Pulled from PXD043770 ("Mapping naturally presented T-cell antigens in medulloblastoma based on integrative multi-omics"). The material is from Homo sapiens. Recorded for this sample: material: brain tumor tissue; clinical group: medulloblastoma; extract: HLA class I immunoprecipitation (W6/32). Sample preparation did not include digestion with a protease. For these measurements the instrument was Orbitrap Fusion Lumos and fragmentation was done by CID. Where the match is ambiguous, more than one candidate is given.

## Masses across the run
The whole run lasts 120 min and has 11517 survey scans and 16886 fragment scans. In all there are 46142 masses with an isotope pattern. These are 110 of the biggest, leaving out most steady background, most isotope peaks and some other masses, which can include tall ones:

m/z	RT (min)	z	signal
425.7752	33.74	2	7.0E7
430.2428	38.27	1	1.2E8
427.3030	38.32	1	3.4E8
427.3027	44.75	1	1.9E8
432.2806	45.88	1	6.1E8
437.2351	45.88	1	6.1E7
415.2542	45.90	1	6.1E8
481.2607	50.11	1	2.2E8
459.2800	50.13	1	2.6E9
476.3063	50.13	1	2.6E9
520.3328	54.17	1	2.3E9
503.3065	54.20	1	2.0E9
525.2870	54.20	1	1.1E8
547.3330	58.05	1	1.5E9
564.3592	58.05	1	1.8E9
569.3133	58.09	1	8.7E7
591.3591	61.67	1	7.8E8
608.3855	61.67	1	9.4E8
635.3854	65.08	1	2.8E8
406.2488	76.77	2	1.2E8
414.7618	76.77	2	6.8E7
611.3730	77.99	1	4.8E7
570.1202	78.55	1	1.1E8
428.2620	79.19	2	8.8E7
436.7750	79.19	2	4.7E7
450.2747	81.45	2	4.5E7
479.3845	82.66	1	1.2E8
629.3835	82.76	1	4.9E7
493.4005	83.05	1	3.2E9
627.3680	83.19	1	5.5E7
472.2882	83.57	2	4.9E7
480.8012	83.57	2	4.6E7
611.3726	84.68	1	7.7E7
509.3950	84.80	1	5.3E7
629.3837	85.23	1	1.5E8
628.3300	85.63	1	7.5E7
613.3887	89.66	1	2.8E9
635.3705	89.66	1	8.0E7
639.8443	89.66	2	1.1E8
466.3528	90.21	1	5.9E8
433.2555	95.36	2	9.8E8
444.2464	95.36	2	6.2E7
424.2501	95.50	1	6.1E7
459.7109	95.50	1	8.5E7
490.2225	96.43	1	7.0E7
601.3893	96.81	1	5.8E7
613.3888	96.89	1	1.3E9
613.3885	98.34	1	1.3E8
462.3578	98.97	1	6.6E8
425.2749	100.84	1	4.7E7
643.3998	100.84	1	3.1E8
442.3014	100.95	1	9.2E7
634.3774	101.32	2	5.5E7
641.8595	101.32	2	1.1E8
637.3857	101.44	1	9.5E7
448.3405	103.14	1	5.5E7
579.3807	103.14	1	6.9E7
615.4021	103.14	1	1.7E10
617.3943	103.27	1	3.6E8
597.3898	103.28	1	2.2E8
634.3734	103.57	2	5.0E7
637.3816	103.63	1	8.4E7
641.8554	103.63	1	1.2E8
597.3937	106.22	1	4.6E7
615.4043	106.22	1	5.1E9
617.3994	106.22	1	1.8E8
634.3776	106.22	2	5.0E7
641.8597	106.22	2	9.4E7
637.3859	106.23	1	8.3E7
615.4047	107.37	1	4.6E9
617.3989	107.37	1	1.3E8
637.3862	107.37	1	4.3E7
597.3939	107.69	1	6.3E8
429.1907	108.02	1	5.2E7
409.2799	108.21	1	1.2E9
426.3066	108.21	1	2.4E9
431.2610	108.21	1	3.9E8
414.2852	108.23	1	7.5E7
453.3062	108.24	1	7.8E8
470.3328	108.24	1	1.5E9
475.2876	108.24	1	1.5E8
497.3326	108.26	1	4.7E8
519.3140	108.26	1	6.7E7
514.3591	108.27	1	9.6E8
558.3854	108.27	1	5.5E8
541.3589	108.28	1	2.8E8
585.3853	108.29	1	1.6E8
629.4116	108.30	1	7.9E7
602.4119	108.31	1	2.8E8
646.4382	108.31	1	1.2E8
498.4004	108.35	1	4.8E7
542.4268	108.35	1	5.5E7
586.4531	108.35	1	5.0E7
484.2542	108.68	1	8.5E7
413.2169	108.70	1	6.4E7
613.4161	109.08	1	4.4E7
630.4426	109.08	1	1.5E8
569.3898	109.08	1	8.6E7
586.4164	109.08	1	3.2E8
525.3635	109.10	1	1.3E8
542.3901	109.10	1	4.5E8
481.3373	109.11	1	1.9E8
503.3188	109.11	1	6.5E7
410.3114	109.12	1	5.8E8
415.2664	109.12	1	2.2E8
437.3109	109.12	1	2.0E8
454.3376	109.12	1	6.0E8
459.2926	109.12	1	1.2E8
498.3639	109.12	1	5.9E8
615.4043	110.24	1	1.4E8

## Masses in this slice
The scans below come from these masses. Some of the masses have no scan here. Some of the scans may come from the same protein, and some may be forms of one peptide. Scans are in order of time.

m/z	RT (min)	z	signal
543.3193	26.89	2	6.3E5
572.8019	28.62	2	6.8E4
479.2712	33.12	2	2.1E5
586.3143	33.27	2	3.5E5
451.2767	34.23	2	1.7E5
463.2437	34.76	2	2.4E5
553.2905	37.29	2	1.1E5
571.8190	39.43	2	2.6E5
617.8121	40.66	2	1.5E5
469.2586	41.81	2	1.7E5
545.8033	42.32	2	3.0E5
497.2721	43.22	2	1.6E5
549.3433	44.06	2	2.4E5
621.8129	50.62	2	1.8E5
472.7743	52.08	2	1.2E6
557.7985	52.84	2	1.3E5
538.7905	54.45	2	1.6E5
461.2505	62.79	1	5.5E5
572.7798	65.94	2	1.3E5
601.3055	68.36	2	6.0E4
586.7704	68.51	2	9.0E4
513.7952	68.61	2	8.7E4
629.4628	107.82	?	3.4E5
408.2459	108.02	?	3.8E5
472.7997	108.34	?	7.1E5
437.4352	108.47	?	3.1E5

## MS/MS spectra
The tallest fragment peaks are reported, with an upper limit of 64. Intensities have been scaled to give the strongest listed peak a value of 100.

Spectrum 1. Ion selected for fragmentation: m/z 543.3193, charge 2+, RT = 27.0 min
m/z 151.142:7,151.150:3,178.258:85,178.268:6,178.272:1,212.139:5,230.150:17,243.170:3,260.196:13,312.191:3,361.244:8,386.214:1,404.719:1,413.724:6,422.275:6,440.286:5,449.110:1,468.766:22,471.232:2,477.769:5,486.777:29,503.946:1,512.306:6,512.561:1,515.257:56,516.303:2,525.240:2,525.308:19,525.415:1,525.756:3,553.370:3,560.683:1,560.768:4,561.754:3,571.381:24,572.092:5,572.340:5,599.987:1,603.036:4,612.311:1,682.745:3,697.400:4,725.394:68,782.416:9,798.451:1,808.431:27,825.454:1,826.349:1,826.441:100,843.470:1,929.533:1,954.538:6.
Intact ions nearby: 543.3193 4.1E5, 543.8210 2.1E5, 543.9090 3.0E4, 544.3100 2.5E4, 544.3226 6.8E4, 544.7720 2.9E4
Suggested sequence: RQTEPLTKL (0.99)
Protein: Laminin subunit gamma-3 (LAMC3, Q9Y6N6)
Annotation:
212.14 int. TK-H2O
230.15 int. TK
243.17 y2-NH3
260.20 y2
312.19 int. PLT
361.24 y3
386.21 b3
404.72 b7-H2O 2+
413.72 b7 2+
440.29 int. PLTK
468.77 b8-H2O 2+
477.77 b8 2+
515.26 b4
553.37 y5-H2O
571.38 y5
612.31 b5
697.40 a6
725.39 b6
798.45 a7
808.43 b7-H2O
826.44 b7
929.53 y8
954.54 b8

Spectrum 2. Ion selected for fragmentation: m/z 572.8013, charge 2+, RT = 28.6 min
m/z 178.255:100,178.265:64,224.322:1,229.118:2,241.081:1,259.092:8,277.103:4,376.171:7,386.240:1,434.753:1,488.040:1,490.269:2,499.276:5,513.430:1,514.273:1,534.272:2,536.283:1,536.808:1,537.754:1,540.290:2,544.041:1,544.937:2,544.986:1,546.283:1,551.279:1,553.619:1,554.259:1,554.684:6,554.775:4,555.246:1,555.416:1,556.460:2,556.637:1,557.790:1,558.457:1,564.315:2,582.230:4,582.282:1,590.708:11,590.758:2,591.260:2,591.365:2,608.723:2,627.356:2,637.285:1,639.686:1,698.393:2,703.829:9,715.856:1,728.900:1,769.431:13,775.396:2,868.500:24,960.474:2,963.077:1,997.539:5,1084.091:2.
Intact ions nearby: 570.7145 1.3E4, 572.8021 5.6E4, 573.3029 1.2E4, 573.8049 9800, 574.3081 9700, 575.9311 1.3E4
Suggested sequence: ALNATRAAVEE (0.99)
Protein: 60 kDa heat shock protein, mitochondrial (HSPD1, P10809)
Annotation:
259.09 y2-H2O
277.10 y2
376.17 y3
434.75 b9 2+
490.27 b10-H2O 2+
499.28 b10 2+
627.36 b6
698.39 b7
769.43 b8
775.40 y7
868.50 b9
960.47 y9
997.54 b10

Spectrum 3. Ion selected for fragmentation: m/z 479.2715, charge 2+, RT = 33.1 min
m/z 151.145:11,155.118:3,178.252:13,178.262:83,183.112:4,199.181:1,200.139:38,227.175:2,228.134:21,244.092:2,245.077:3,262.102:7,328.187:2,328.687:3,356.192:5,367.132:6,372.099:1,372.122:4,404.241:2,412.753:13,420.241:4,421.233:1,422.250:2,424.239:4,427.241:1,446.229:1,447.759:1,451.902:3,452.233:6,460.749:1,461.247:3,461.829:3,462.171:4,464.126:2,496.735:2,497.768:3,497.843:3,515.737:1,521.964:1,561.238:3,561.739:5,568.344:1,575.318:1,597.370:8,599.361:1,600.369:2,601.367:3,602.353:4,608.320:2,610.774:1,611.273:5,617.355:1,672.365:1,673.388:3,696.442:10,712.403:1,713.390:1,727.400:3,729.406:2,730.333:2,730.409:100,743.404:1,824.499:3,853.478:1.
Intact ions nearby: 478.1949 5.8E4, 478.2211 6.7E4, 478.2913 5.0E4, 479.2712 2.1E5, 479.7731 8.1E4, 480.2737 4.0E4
Suggested sequence: NIGAKLVQD (0.99)
Protein: 60 kDa heat shock protein, mitochondrial (HSPD1, P10809)
Annotation:
200.14 a2
228.13 b2
244.09 y2-H2O
245.08 y2-NH3
262.10 y2
328.69 y6-NH3 2+
356.19 b4
404.24 b8-NH3 2+
412.75 b8 2+
422.25 y8 2+
597.37 b6
602.35 y5
673.39 y6
696.44 b7
712.40 y7-H2O
730.41 y7
824.50 b8

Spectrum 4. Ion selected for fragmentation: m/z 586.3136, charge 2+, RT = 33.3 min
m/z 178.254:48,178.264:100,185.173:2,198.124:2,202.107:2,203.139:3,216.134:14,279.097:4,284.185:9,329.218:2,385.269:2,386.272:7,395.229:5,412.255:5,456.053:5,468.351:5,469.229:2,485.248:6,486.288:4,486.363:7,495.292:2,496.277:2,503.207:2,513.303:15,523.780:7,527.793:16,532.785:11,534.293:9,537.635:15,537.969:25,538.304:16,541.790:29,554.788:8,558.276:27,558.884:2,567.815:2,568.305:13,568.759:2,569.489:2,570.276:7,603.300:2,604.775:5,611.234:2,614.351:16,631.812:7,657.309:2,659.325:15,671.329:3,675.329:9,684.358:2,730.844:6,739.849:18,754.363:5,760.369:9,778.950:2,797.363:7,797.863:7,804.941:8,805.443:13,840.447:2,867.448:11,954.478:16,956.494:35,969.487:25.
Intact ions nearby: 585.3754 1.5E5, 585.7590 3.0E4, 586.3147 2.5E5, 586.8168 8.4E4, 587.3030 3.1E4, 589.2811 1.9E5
Suggested sequence: SKPVTTPEEIA (0.99)
Protein: 60 kDa heat shock protein, mitochondrial (HSPD1, P10809)
Annotation:
198.12 b2-H2O
203.14 y2
216.13 b2
395.23 b4-NH3
412.26 b4
469.23 int. PEEI
485.25 b9 2+
495.29 b5-H2O
496.28 b5-NH3
513.30 b5
532.79 b10-H2O 2+
541.79 b10 2+
558.28 y5
614.35 b6
659.33 y6
760.37 y7
840.45 b8
956.49 y9
969.49 b9

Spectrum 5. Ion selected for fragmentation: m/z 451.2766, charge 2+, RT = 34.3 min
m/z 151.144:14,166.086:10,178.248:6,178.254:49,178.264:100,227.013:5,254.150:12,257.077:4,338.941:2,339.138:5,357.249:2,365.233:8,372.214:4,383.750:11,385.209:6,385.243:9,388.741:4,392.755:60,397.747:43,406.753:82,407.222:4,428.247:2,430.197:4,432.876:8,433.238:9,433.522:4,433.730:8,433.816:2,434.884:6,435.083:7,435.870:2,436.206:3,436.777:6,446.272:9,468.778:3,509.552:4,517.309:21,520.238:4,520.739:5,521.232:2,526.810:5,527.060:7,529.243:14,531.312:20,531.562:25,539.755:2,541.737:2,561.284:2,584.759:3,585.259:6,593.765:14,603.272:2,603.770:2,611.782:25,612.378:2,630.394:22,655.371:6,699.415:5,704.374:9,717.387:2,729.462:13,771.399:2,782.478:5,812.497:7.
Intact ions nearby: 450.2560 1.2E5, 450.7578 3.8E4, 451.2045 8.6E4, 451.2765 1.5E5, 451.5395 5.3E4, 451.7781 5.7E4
Suggested sequence: ATVLARSIA (0.99)
Protein: 60 kDa heat shock protein, mitochondrial (HSPD1, P10809)
Annotation:
254.15 b3-H2O
357.25 a4
365.23 y7 2+
385.24 b4
397.75 b8-H2O 2+
406.75 b8 2+
446.27 y4
517.31 y5
612.38 b6
630.39 y6
699.42 b7
729.46 y7
812.50 b8

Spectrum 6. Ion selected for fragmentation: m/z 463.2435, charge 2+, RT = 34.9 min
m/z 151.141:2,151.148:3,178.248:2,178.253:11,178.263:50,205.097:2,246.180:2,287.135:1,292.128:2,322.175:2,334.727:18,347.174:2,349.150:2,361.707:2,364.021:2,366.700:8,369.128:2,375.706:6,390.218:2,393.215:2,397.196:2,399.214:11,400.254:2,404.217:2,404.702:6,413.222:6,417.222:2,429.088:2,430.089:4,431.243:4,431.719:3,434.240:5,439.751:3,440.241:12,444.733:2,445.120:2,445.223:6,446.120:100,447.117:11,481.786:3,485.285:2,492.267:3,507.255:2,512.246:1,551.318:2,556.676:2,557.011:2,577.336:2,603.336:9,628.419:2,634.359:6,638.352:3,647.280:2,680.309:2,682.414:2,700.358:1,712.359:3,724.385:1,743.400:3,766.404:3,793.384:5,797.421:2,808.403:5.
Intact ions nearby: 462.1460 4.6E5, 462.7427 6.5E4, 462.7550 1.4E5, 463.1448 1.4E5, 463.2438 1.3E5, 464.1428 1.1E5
Suggested sequence: GAYGLAM(ox)KV (0.90)
Protein: Tensin-3 (TNS3, Q68CZ2) (or a close relative)
Annotation:
246.18 y2
292.13 b3
349.15 b4
393.22 y3
399.21 y7 2+
400.25 y4-CH4SO
404.70 b8 2+
431.24 precursor-CH4SO 2+
577.34 y5
634.36 y6
680.31 b7
797.42 y7
808.40 b8

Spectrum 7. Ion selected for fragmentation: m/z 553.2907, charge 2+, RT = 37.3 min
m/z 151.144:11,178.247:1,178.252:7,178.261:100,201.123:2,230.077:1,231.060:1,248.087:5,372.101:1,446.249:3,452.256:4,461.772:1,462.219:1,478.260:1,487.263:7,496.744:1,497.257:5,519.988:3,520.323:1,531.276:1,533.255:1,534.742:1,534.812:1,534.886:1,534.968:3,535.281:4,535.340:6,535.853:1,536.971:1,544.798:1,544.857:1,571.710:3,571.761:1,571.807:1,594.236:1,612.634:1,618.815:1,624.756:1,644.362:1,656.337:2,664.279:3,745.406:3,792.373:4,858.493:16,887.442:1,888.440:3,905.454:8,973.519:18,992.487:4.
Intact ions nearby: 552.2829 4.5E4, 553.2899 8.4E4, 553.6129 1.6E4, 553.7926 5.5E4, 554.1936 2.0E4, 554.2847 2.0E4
Suggested sequence: ISLKDSTLDN (0.99)
Protein: PC4 and SFRS1-interacting protein (PSIP1, O75475)
Annotation:
201.12 b2
230.08 y2-H2O
231.06 y2-NH3
248.09 y2
462.22 y4
478.26 b9-H2O 2+
487.26 b9 2+
496.74 y9 2+
644.36 b6
664.28 y6
745.41 b7
792.37 y7
858.49 b8
887.44 y8-H2O
905.45 y8
973.52 b9
992.49 y9

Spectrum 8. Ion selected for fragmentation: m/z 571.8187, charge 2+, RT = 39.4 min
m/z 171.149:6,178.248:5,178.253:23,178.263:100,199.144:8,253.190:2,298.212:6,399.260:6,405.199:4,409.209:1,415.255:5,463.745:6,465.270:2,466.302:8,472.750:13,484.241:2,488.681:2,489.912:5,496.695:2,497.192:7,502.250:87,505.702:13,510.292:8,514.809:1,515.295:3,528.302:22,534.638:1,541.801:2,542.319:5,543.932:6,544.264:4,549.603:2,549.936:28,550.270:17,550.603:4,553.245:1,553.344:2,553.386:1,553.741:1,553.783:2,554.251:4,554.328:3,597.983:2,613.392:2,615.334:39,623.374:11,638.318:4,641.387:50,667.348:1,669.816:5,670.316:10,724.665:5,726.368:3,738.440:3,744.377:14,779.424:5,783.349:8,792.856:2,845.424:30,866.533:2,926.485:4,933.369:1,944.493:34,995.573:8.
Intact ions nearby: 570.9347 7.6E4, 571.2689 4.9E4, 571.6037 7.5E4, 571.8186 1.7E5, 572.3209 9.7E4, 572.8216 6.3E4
Suggested sequence: VVVTEIPKEE (0.99)
Protein: 60 kDa heat shock protein, mitochondrial (HSPD1, P10809)
Annotation:
171.15 a2
199.14 b2
298.21 b3
399.26 b4
405.20 y3
463.75 y8-H2O 2+
472.75 y8 2+
484.24 y4-H2O
502.25 y4
510.29 b5-H2O
528.30 b5
613.39 a6
615.33 y5
623.37 b6-H2O
641.39 b6
726.37 y6-H2O
738.44 b7
744.38 y6
845.42 y7
866.53 b8
926.49 y8-H2O
944.49 y8
995.57 b9

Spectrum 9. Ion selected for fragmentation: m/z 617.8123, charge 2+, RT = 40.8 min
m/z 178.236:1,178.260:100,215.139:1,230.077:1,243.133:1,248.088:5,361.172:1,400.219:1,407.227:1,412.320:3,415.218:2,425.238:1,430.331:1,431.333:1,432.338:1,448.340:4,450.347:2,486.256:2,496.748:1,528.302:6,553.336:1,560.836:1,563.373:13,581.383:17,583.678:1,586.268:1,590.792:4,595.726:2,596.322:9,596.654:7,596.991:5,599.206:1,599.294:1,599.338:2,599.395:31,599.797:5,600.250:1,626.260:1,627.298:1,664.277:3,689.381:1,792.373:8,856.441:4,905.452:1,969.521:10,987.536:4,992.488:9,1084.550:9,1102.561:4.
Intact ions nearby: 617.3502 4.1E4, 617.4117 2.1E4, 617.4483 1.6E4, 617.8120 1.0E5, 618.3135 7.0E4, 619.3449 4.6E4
Compared with scan 7, this peptide measures about 129.04 Da heavier. Recurring here: that scan's y2, y6, y7, y8, y9 and y9 2+. Moved by the same mass: scan 7's b8 to 987.54 (b9 here), b9 to 1102.56 (b10 here).
Suggested sequence: EISLKDSTLDN (0.99)
Protein: PC4 and SFRS1-interacting protein (PSIP1, O75475)
Annotation:
215.14 a2
230.08 y2-H2O
243.13 b2
248.09 y2
361.17 y3
425.24 b4-H2O
496.75 y9 2+
553.34 b5-H2O
664.28 y6
792.37 y7
856.44 b8-H2O
905.45 y8
969.52 b9-H2O
987.54 b9
992.49 y9
1084.55 b10-H2O
1102.56 b10

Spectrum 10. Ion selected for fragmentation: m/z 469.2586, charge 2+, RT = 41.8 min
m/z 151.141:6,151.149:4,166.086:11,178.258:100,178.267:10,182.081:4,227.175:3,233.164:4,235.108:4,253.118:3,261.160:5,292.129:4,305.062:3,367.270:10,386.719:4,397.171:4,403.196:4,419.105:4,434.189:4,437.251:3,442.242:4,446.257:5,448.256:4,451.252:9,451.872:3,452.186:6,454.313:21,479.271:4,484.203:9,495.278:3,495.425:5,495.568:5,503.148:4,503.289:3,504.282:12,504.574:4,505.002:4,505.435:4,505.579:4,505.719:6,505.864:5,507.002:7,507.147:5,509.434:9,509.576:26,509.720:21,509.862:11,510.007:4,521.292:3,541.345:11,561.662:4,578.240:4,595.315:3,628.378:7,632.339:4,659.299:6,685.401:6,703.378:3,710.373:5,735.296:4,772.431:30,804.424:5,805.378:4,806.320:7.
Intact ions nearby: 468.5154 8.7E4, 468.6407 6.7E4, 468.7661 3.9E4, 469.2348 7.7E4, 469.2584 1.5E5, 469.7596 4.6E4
Suggested sequence: ARLLSSGSF (0.99)
Protein: C-Maf-inducing protein (CMIP, Q8IY22)
Annotation:
166.09 y1
235.11 y2-H2O
253.12 y2
292.13 y3-H2O
386.72 b8 2+
397.17 y4
454.31 b4
484.20 y5
541.35 b5
628.38 b6
685.40 b7
710.37 y7
772.43 b8

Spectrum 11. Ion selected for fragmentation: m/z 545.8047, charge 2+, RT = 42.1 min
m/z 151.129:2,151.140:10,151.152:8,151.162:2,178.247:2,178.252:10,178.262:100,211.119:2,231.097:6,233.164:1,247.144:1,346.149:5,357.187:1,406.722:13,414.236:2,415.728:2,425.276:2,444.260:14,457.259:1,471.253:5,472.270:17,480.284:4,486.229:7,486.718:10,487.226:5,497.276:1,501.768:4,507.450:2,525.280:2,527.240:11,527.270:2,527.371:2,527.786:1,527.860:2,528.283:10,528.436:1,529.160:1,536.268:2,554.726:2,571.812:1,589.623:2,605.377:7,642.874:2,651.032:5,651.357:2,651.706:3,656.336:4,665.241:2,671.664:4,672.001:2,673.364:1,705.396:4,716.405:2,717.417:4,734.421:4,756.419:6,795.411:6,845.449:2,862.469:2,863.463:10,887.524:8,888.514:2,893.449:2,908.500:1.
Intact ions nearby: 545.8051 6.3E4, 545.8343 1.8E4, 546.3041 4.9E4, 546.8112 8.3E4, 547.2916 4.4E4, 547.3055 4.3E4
Suggested sequence: AREEGIRLF (0.99)
Protein: Collagen alpha-2(VI) chain (COL6A2, P12110)
Annotation:
211.12 b2-NH3
357.19 b3
406.72 b7 2+
486.23 b4
501.77 y8-NH3 2+
605.38 y5
656.34 b6
716.41 y6-H2O
734.42 y6
795.41 b7-NH3
845.45 y7-H2O
863.46 y7
908.50 b8-NH3

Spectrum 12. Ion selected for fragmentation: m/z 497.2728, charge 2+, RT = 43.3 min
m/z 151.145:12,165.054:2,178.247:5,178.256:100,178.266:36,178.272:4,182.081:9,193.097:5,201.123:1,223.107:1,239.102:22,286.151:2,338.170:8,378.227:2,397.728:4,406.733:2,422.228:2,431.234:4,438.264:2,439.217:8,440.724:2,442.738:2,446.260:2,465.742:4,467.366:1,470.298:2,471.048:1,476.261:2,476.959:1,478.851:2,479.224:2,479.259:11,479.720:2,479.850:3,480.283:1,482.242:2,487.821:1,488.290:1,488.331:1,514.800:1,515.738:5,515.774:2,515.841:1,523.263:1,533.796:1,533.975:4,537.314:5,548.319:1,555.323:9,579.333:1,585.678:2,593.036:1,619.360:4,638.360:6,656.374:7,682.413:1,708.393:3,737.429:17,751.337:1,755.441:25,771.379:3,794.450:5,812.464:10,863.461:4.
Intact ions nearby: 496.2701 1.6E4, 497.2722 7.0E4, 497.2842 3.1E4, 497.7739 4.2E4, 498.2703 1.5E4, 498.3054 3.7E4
Suggested sequence: ERVGLTVGY (0.99)
Protein: Putative ATP-dependent RNA helicase DHX57 (DHX57, Q6P158)
Annotation:
182.08 y1
239.10 y2
286.15 b2
338.17 y3
378.23 b7 2+
397.73 b8-H2O 2+
406.73 b8 2+
439.22 y4
537.31 b5-H2O
555.32 b5
638.36 b6-H2O
656.37 b6
708.39 y7
737.43 b7-H2O
755.44 b7
794.45 b8-H2O
812.46 b8

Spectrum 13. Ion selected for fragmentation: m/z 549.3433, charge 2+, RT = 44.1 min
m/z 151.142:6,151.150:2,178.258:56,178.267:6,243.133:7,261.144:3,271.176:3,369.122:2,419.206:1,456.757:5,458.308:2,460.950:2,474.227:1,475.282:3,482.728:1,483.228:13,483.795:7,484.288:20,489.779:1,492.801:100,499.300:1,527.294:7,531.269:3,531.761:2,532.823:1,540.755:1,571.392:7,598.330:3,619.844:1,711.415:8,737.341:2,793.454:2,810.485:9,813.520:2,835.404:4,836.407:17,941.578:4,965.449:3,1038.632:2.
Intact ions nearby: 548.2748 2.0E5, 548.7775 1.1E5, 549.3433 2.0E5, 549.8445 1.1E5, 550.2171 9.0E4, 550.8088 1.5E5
Suggested sequence: RQLEAIVRI (0.99)
Protein: DNA replication licensing factor MCM5 (MCM5, P33992)
Annotation:
271.18 y2-NH3
475.28 b8-NH3 2+
483.80 b8 2+
499.30 a4
527.29 b4
571.39 y5
598.33 b5
711.42 b6
793.45 b7-NH3
810.49 b7
813.52 y7
941.58 y8

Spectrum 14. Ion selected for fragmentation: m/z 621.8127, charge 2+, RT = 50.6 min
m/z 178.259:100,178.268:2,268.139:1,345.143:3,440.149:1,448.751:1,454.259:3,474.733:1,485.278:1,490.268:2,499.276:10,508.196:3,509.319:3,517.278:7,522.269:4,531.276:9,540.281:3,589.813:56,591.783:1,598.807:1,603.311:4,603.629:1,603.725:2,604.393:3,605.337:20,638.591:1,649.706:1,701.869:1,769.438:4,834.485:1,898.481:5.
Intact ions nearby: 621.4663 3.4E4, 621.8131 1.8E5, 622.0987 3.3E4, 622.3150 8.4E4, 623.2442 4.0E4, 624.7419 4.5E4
Suggested sequence: (pyro)-QRLKIM(ox)EYY (0.90)
Protein: V-type proton ATPase subunit E 1 (ATP6V1E1, P36543) (or a close relative)
Annotation:
268.14 b2
345.14 y2
509.32 b4
522.27 b8-H2O 2+
531.28 b8 2+
589.81 precursor-CH4SO 2+
604.39 b5-H2O
769.44 b6
834.49 b7-CH4SO
898.48 b7

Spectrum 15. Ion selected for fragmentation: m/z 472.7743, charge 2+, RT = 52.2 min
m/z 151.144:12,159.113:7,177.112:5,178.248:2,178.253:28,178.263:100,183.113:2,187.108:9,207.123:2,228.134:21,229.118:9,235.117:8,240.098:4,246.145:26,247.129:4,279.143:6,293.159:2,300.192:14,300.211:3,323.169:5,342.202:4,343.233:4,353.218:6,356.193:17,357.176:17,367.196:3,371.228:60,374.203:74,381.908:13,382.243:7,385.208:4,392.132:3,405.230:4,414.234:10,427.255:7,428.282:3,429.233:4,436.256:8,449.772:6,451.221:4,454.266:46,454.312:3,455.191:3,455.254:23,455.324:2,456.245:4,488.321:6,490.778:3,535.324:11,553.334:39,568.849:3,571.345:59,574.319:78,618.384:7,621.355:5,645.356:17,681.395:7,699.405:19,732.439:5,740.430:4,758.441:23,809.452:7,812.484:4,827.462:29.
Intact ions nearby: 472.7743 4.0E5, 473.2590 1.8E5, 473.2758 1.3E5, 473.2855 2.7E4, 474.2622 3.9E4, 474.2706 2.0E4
Suggested sequence: SVLATVQQV (0.99)
Protein: Laminin subunit gamma-3 (LAMC3, Q9Y6N6)
Annotation:
159.11 a2
187.11 b2
228.13 y2-H2O
229.12 y2-NH3
246.15 y2
300.19 b3
343.23 a4
353.22 b4-H2O
356.19 y3-H2O
357.18 y3-NH3
371.23 b4
374.20 y3
454.27 b5-H2O
456.25 y4-NH3
553.33 b6-H2O
571.35 b6
574.32 y5
645.36 y6
681.40 b7-H2O
699.41 b7
740.43 y7-H2O
758.44 y7
809.45 b8-H2O
827.46 b8

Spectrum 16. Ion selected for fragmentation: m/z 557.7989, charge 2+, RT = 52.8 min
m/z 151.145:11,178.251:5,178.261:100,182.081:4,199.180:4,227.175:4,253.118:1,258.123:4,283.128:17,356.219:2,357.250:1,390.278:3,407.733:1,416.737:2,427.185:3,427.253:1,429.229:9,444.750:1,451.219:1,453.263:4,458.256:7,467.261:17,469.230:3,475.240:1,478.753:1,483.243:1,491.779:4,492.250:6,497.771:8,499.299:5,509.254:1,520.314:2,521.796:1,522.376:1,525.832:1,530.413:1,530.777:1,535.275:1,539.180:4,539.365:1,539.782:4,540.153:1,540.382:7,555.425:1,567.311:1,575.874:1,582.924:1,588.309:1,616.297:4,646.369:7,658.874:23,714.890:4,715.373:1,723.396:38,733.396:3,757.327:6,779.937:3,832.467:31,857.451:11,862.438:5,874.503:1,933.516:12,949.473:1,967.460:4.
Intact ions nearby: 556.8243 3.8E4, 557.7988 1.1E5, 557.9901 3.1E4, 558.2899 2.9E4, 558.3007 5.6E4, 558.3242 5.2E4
Suggested sequence: ARSAIFSVTY (0.99)
Protein: Dedicator of cytokinesis protein 6 (DOCK6, Q96HP0)
Annotation:
182.08 y1
283.13 y2
407.73 b8-H2O 2+
416.74 b8 2+
451.22 y4-H2O
458.26 b9-H2O 2+
467.26 b9 2+
469.23 y4
499.30 b5
616.30 y5
646.37 b6
733.40 b7
832.47 b8
933.52 b9

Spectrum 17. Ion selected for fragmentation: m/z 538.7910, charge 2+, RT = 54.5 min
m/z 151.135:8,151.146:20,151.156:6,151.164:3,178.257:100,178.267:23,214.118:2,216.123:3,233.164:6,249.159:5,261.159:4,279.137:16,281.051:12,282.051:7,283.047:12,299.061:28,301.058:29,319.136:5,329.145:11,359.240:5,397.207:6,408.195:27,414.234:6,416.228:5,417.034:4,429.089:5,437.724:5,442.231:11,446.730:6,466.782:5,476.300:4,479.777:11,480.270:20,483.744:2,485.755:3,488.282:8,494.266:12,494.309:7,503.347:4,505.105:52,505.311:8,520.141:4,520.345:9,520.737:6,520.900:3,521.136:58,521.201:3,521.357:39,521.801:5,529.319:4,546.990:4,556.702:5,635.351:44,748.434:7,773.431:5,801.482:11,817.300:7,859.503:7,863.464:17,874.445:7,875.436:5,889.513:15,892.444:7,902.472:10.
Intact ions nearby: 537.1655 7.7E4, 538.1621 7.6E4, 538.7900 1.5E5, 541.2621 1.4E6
Suggested sequence: VNDIFERIA (0.99)
Protein: Histone H2B type 1-D (H2BC5, P58876) (or a close relative)
Annotation:
214.12 b2
329.15 b3
359.24 y3
414.23 a4
437.72 b7 2+
442.23 b4
485.76 b8-NH3 2+
488.28 y4
494.27 b8 2+
635.35 y5
748.43 y6
863.46 y7
874.45 b7

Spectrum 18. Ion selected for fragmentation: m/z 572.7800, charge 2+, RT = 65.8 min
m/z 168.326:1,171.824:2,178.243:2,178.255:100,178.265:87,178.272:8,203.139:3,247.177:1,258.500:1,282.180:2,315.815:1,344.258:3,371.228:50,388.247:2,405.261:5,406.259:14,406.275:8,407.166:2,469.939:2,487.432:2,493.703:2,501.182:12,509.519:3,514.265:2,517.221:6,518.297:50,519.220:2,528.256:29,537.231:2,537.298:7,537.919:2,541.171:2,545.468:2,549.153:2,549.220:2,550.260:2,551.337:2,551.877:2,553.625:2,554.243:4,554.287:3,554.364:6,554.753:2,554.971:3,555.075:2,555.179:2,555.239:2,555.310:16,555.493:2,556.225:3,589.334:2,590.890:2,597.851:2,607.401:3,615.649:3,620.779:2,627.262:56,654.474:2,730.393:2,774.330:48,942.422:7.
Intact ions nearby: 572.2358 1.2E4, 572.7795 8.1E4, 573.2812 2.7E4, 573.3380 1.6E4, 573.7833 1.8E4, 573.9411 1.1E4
Suggested sequence: VDDPEAFPALA (0.90)
Protein: SERPINE1 mRNA-binding protein 1 (SERBP1, Q8NC51)
Annotation:
203.14 y2
282.18 int. PAL
371.23 y4
518.30 y5
556.23 b5
589.33 y6
627.26 b6
774.33 b7
942.42 b9

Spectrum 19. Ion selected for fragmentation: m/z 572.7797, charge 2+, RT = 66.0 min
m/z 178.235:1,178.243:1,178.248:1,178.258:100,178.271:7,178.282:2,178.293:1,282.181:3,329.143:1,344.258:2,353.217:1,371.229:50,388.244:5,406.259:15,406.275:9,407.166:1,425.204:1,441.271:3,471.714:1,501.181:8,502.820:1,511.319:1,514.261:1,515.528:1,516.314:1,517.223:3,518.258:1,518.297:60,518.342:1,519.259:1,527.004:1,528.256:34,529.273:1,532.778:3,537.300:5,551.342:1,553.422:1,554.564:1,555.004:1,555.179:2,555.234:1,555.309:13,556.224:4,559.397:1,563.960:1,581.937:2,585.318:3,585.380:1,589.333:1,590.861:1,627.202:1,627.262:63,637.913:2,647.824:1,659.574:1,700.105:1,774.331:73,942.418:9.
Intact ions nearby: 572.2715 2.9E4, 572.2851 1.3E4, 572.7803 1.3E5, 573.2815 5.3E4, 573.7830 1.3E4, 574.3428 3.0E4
Same precursor as scan 18 and at about the same time. Recurring here: that scan's b5, b6, b7, b9, y4, y5 and y6.
Suggested sequence: VDDPEAFPALA (0.90)
Protein: SERPINE1 mRNA-binding protein 1 (SERBP1, Q8NC51)
Annotation:
282.18 int. PAL
353.22 y4-H2O
371.23 y4
518.30 y5
556.22 b5
589.33 y6
627.26 b6
774.33 b7
942.42 b9

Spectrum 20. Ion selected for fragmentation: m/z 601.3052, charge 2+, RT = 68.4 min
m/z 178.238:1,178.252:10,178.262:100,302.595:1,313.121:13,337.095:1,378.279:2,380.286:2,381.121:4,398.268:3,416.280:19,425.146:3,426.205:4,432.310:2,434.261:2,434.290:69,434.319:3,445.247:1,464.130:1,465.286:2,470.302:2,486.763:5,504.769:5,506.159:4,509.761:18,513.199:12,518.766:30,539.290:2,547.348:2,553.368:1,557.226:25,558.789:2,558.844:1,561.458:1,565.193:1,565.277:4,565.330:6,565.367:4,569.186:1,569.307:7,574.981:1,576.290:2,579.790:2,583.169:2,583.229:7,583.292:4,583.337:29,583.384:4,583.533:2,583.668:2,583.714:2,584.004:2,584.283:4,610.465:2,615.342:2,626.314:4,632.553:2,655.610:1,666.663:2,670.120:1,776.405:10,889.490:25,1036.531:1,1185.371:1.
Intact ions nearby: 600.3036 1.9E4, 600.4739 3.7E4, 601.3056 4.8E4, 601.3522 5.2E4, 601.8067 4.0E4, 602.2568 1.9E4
Suggested sequence: RQGSFSLLM(ox)F (0.99)
Protein: All-trans retinoic acid-induced differentiation factor (ATRAID, Q6UW56)
Annotation:
313.12 y2
426.21 y3
445.25 b8 2+
509.76 b9-H2O 2+
518.77 b9 2+
539.29 y4
569.31 precursor-CH4SO 2+
576.29 b5
776.41 b7
889.49 b8
1036.53 b9

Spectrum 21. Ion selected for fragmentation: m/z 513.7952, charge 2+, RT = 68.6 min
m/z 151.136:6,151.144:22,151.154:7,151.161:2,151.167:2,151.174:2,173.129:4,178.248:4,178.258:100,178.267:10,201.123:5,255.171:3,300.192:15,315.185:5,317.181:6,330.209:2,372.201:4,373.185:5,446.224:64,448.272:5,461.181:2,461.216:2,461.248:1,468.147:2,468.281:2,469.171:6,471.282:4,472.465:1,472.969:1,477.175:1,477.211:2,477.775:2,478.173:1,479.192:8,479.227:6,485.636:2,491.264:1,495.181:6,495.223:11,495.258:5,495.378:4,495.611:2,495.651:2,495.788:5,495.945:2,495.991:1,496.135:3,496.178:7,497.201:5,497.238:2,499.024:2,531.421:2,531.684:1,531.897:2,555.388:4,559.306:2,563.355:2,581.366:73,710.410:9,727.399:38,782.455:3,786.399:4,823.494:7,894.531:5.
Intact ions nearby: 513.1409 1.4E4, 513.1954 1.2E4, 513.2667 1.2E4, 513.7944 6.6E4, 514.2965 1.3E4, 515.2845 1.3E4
Suggested sequence: SIVPALEIAN (0.99)
Protein: 60 kDa heat shock protein, mitochondrial (HSPD1, P10809)
Annotation:
173.13 a2
201.12 b2
300.19 b3
317.18 y3
446.22 y4
468.28 b5
559.31 y5
563.36 b6-H2O
581.37 b6
710.41 b7
727.40 y7
823.49 b8
894.53 b9

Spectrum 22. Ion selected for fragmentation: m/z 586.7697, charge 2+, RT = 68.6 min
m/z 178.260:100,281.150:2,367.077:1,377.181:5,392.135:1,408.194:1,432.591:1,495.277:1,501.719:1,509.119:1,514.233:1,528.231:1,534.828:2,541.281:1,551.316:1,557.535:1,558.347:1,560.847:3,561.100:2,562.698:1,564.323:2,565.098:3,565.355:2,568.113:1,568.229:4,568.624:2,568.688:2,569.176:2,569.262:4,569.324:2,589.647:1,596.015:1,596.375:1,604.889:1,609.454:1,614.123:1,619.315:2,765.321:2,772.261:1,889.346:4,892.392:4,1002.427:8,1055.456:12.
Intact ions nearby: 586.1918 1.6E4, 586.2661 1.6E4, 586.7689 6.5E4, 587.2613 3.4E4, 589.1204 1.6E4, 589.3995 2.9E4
Suggested sequence: unassigned

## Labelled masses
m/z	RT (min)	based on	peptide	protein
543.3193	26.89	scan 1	RQTEPLTKL	LAMC3
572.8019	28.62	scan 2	ALNATRAAVEE	HSPD1
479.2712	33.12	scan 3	NIGAKLVQD	HSPD1
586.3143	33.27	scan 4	SKPVTTPEEIA	HSPD1
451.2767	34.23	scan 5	ATVLARSIA	HSPD1
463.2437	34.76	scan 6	GAYGLAM(ox)KV	TNS3 (or a close relative)
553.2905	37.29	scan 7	ISLKDSTLDN	PSIP1
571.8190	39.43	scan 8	VVVTEIPKEE	HSPD1
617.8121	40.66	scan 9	EISLKDSTLDN	PSIP1
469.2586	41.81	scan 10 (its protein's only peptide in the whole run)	ARLLSSGSF	CMIP (rests on one peptide)
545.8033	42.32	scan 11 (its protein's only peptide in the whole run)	AREEGIRLF	COL6A2 (rests on one peptide)
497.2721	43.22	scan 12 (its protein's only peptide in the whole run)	ERVGLTVGY	DHX57 (rests on one peptide)
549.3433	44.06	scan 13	RQLEAIVRI	MCM5
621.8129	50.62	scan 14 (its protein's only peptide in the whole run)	(pyro)-QRLKIM(ox)EYY	ATP6V1E1 (or a close relative) (rests on one peptide)
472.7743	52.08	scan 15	SVLATVQQV	LAMC3
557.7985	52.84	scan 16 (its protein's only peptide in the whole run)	ARSAIFSVTY	DOCK6 (rests on one peptide)
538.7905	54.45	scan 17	VNDIFERIA	H2BC5 (or a close relative)
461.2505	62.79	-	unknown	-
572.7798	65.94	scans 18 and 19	VDDPEAFPALA	SERBP1
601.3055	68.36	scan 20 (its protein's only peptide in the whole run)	RQGSFSLLM(ox)F	ATRAID (rests on one peptide)
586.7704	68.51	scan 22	unknown	-
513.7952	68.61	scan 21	SIVPALEIAN	HSPD1
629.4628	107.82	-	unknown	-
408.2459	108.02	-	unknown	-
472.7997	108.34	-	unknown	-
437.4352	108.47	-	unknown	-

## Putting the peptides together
- Scans 1 and 15: 2 peptides of Laminin subunit gamma-3 (LAMC3, Q9Y6N6). These scans cover residues 1234-1242 and 1302-1310 of its 1575 residues.
- Scans 2, 3, 4, 5, 8 and 21: 6 peptides of 60 kDa heat shock protein, mitochondrial (HSPD1, P10809). These scans cover residues 92-100, 116-124, 159-169, 256-265, 424-434 and 544-553 of its 573 residues.
- Scans 7 and 9: 2 peptides of PC4 and SFRS1-interacting protein (PSIP1, O75475). These scans cover residues 520-530 of its 530 residues.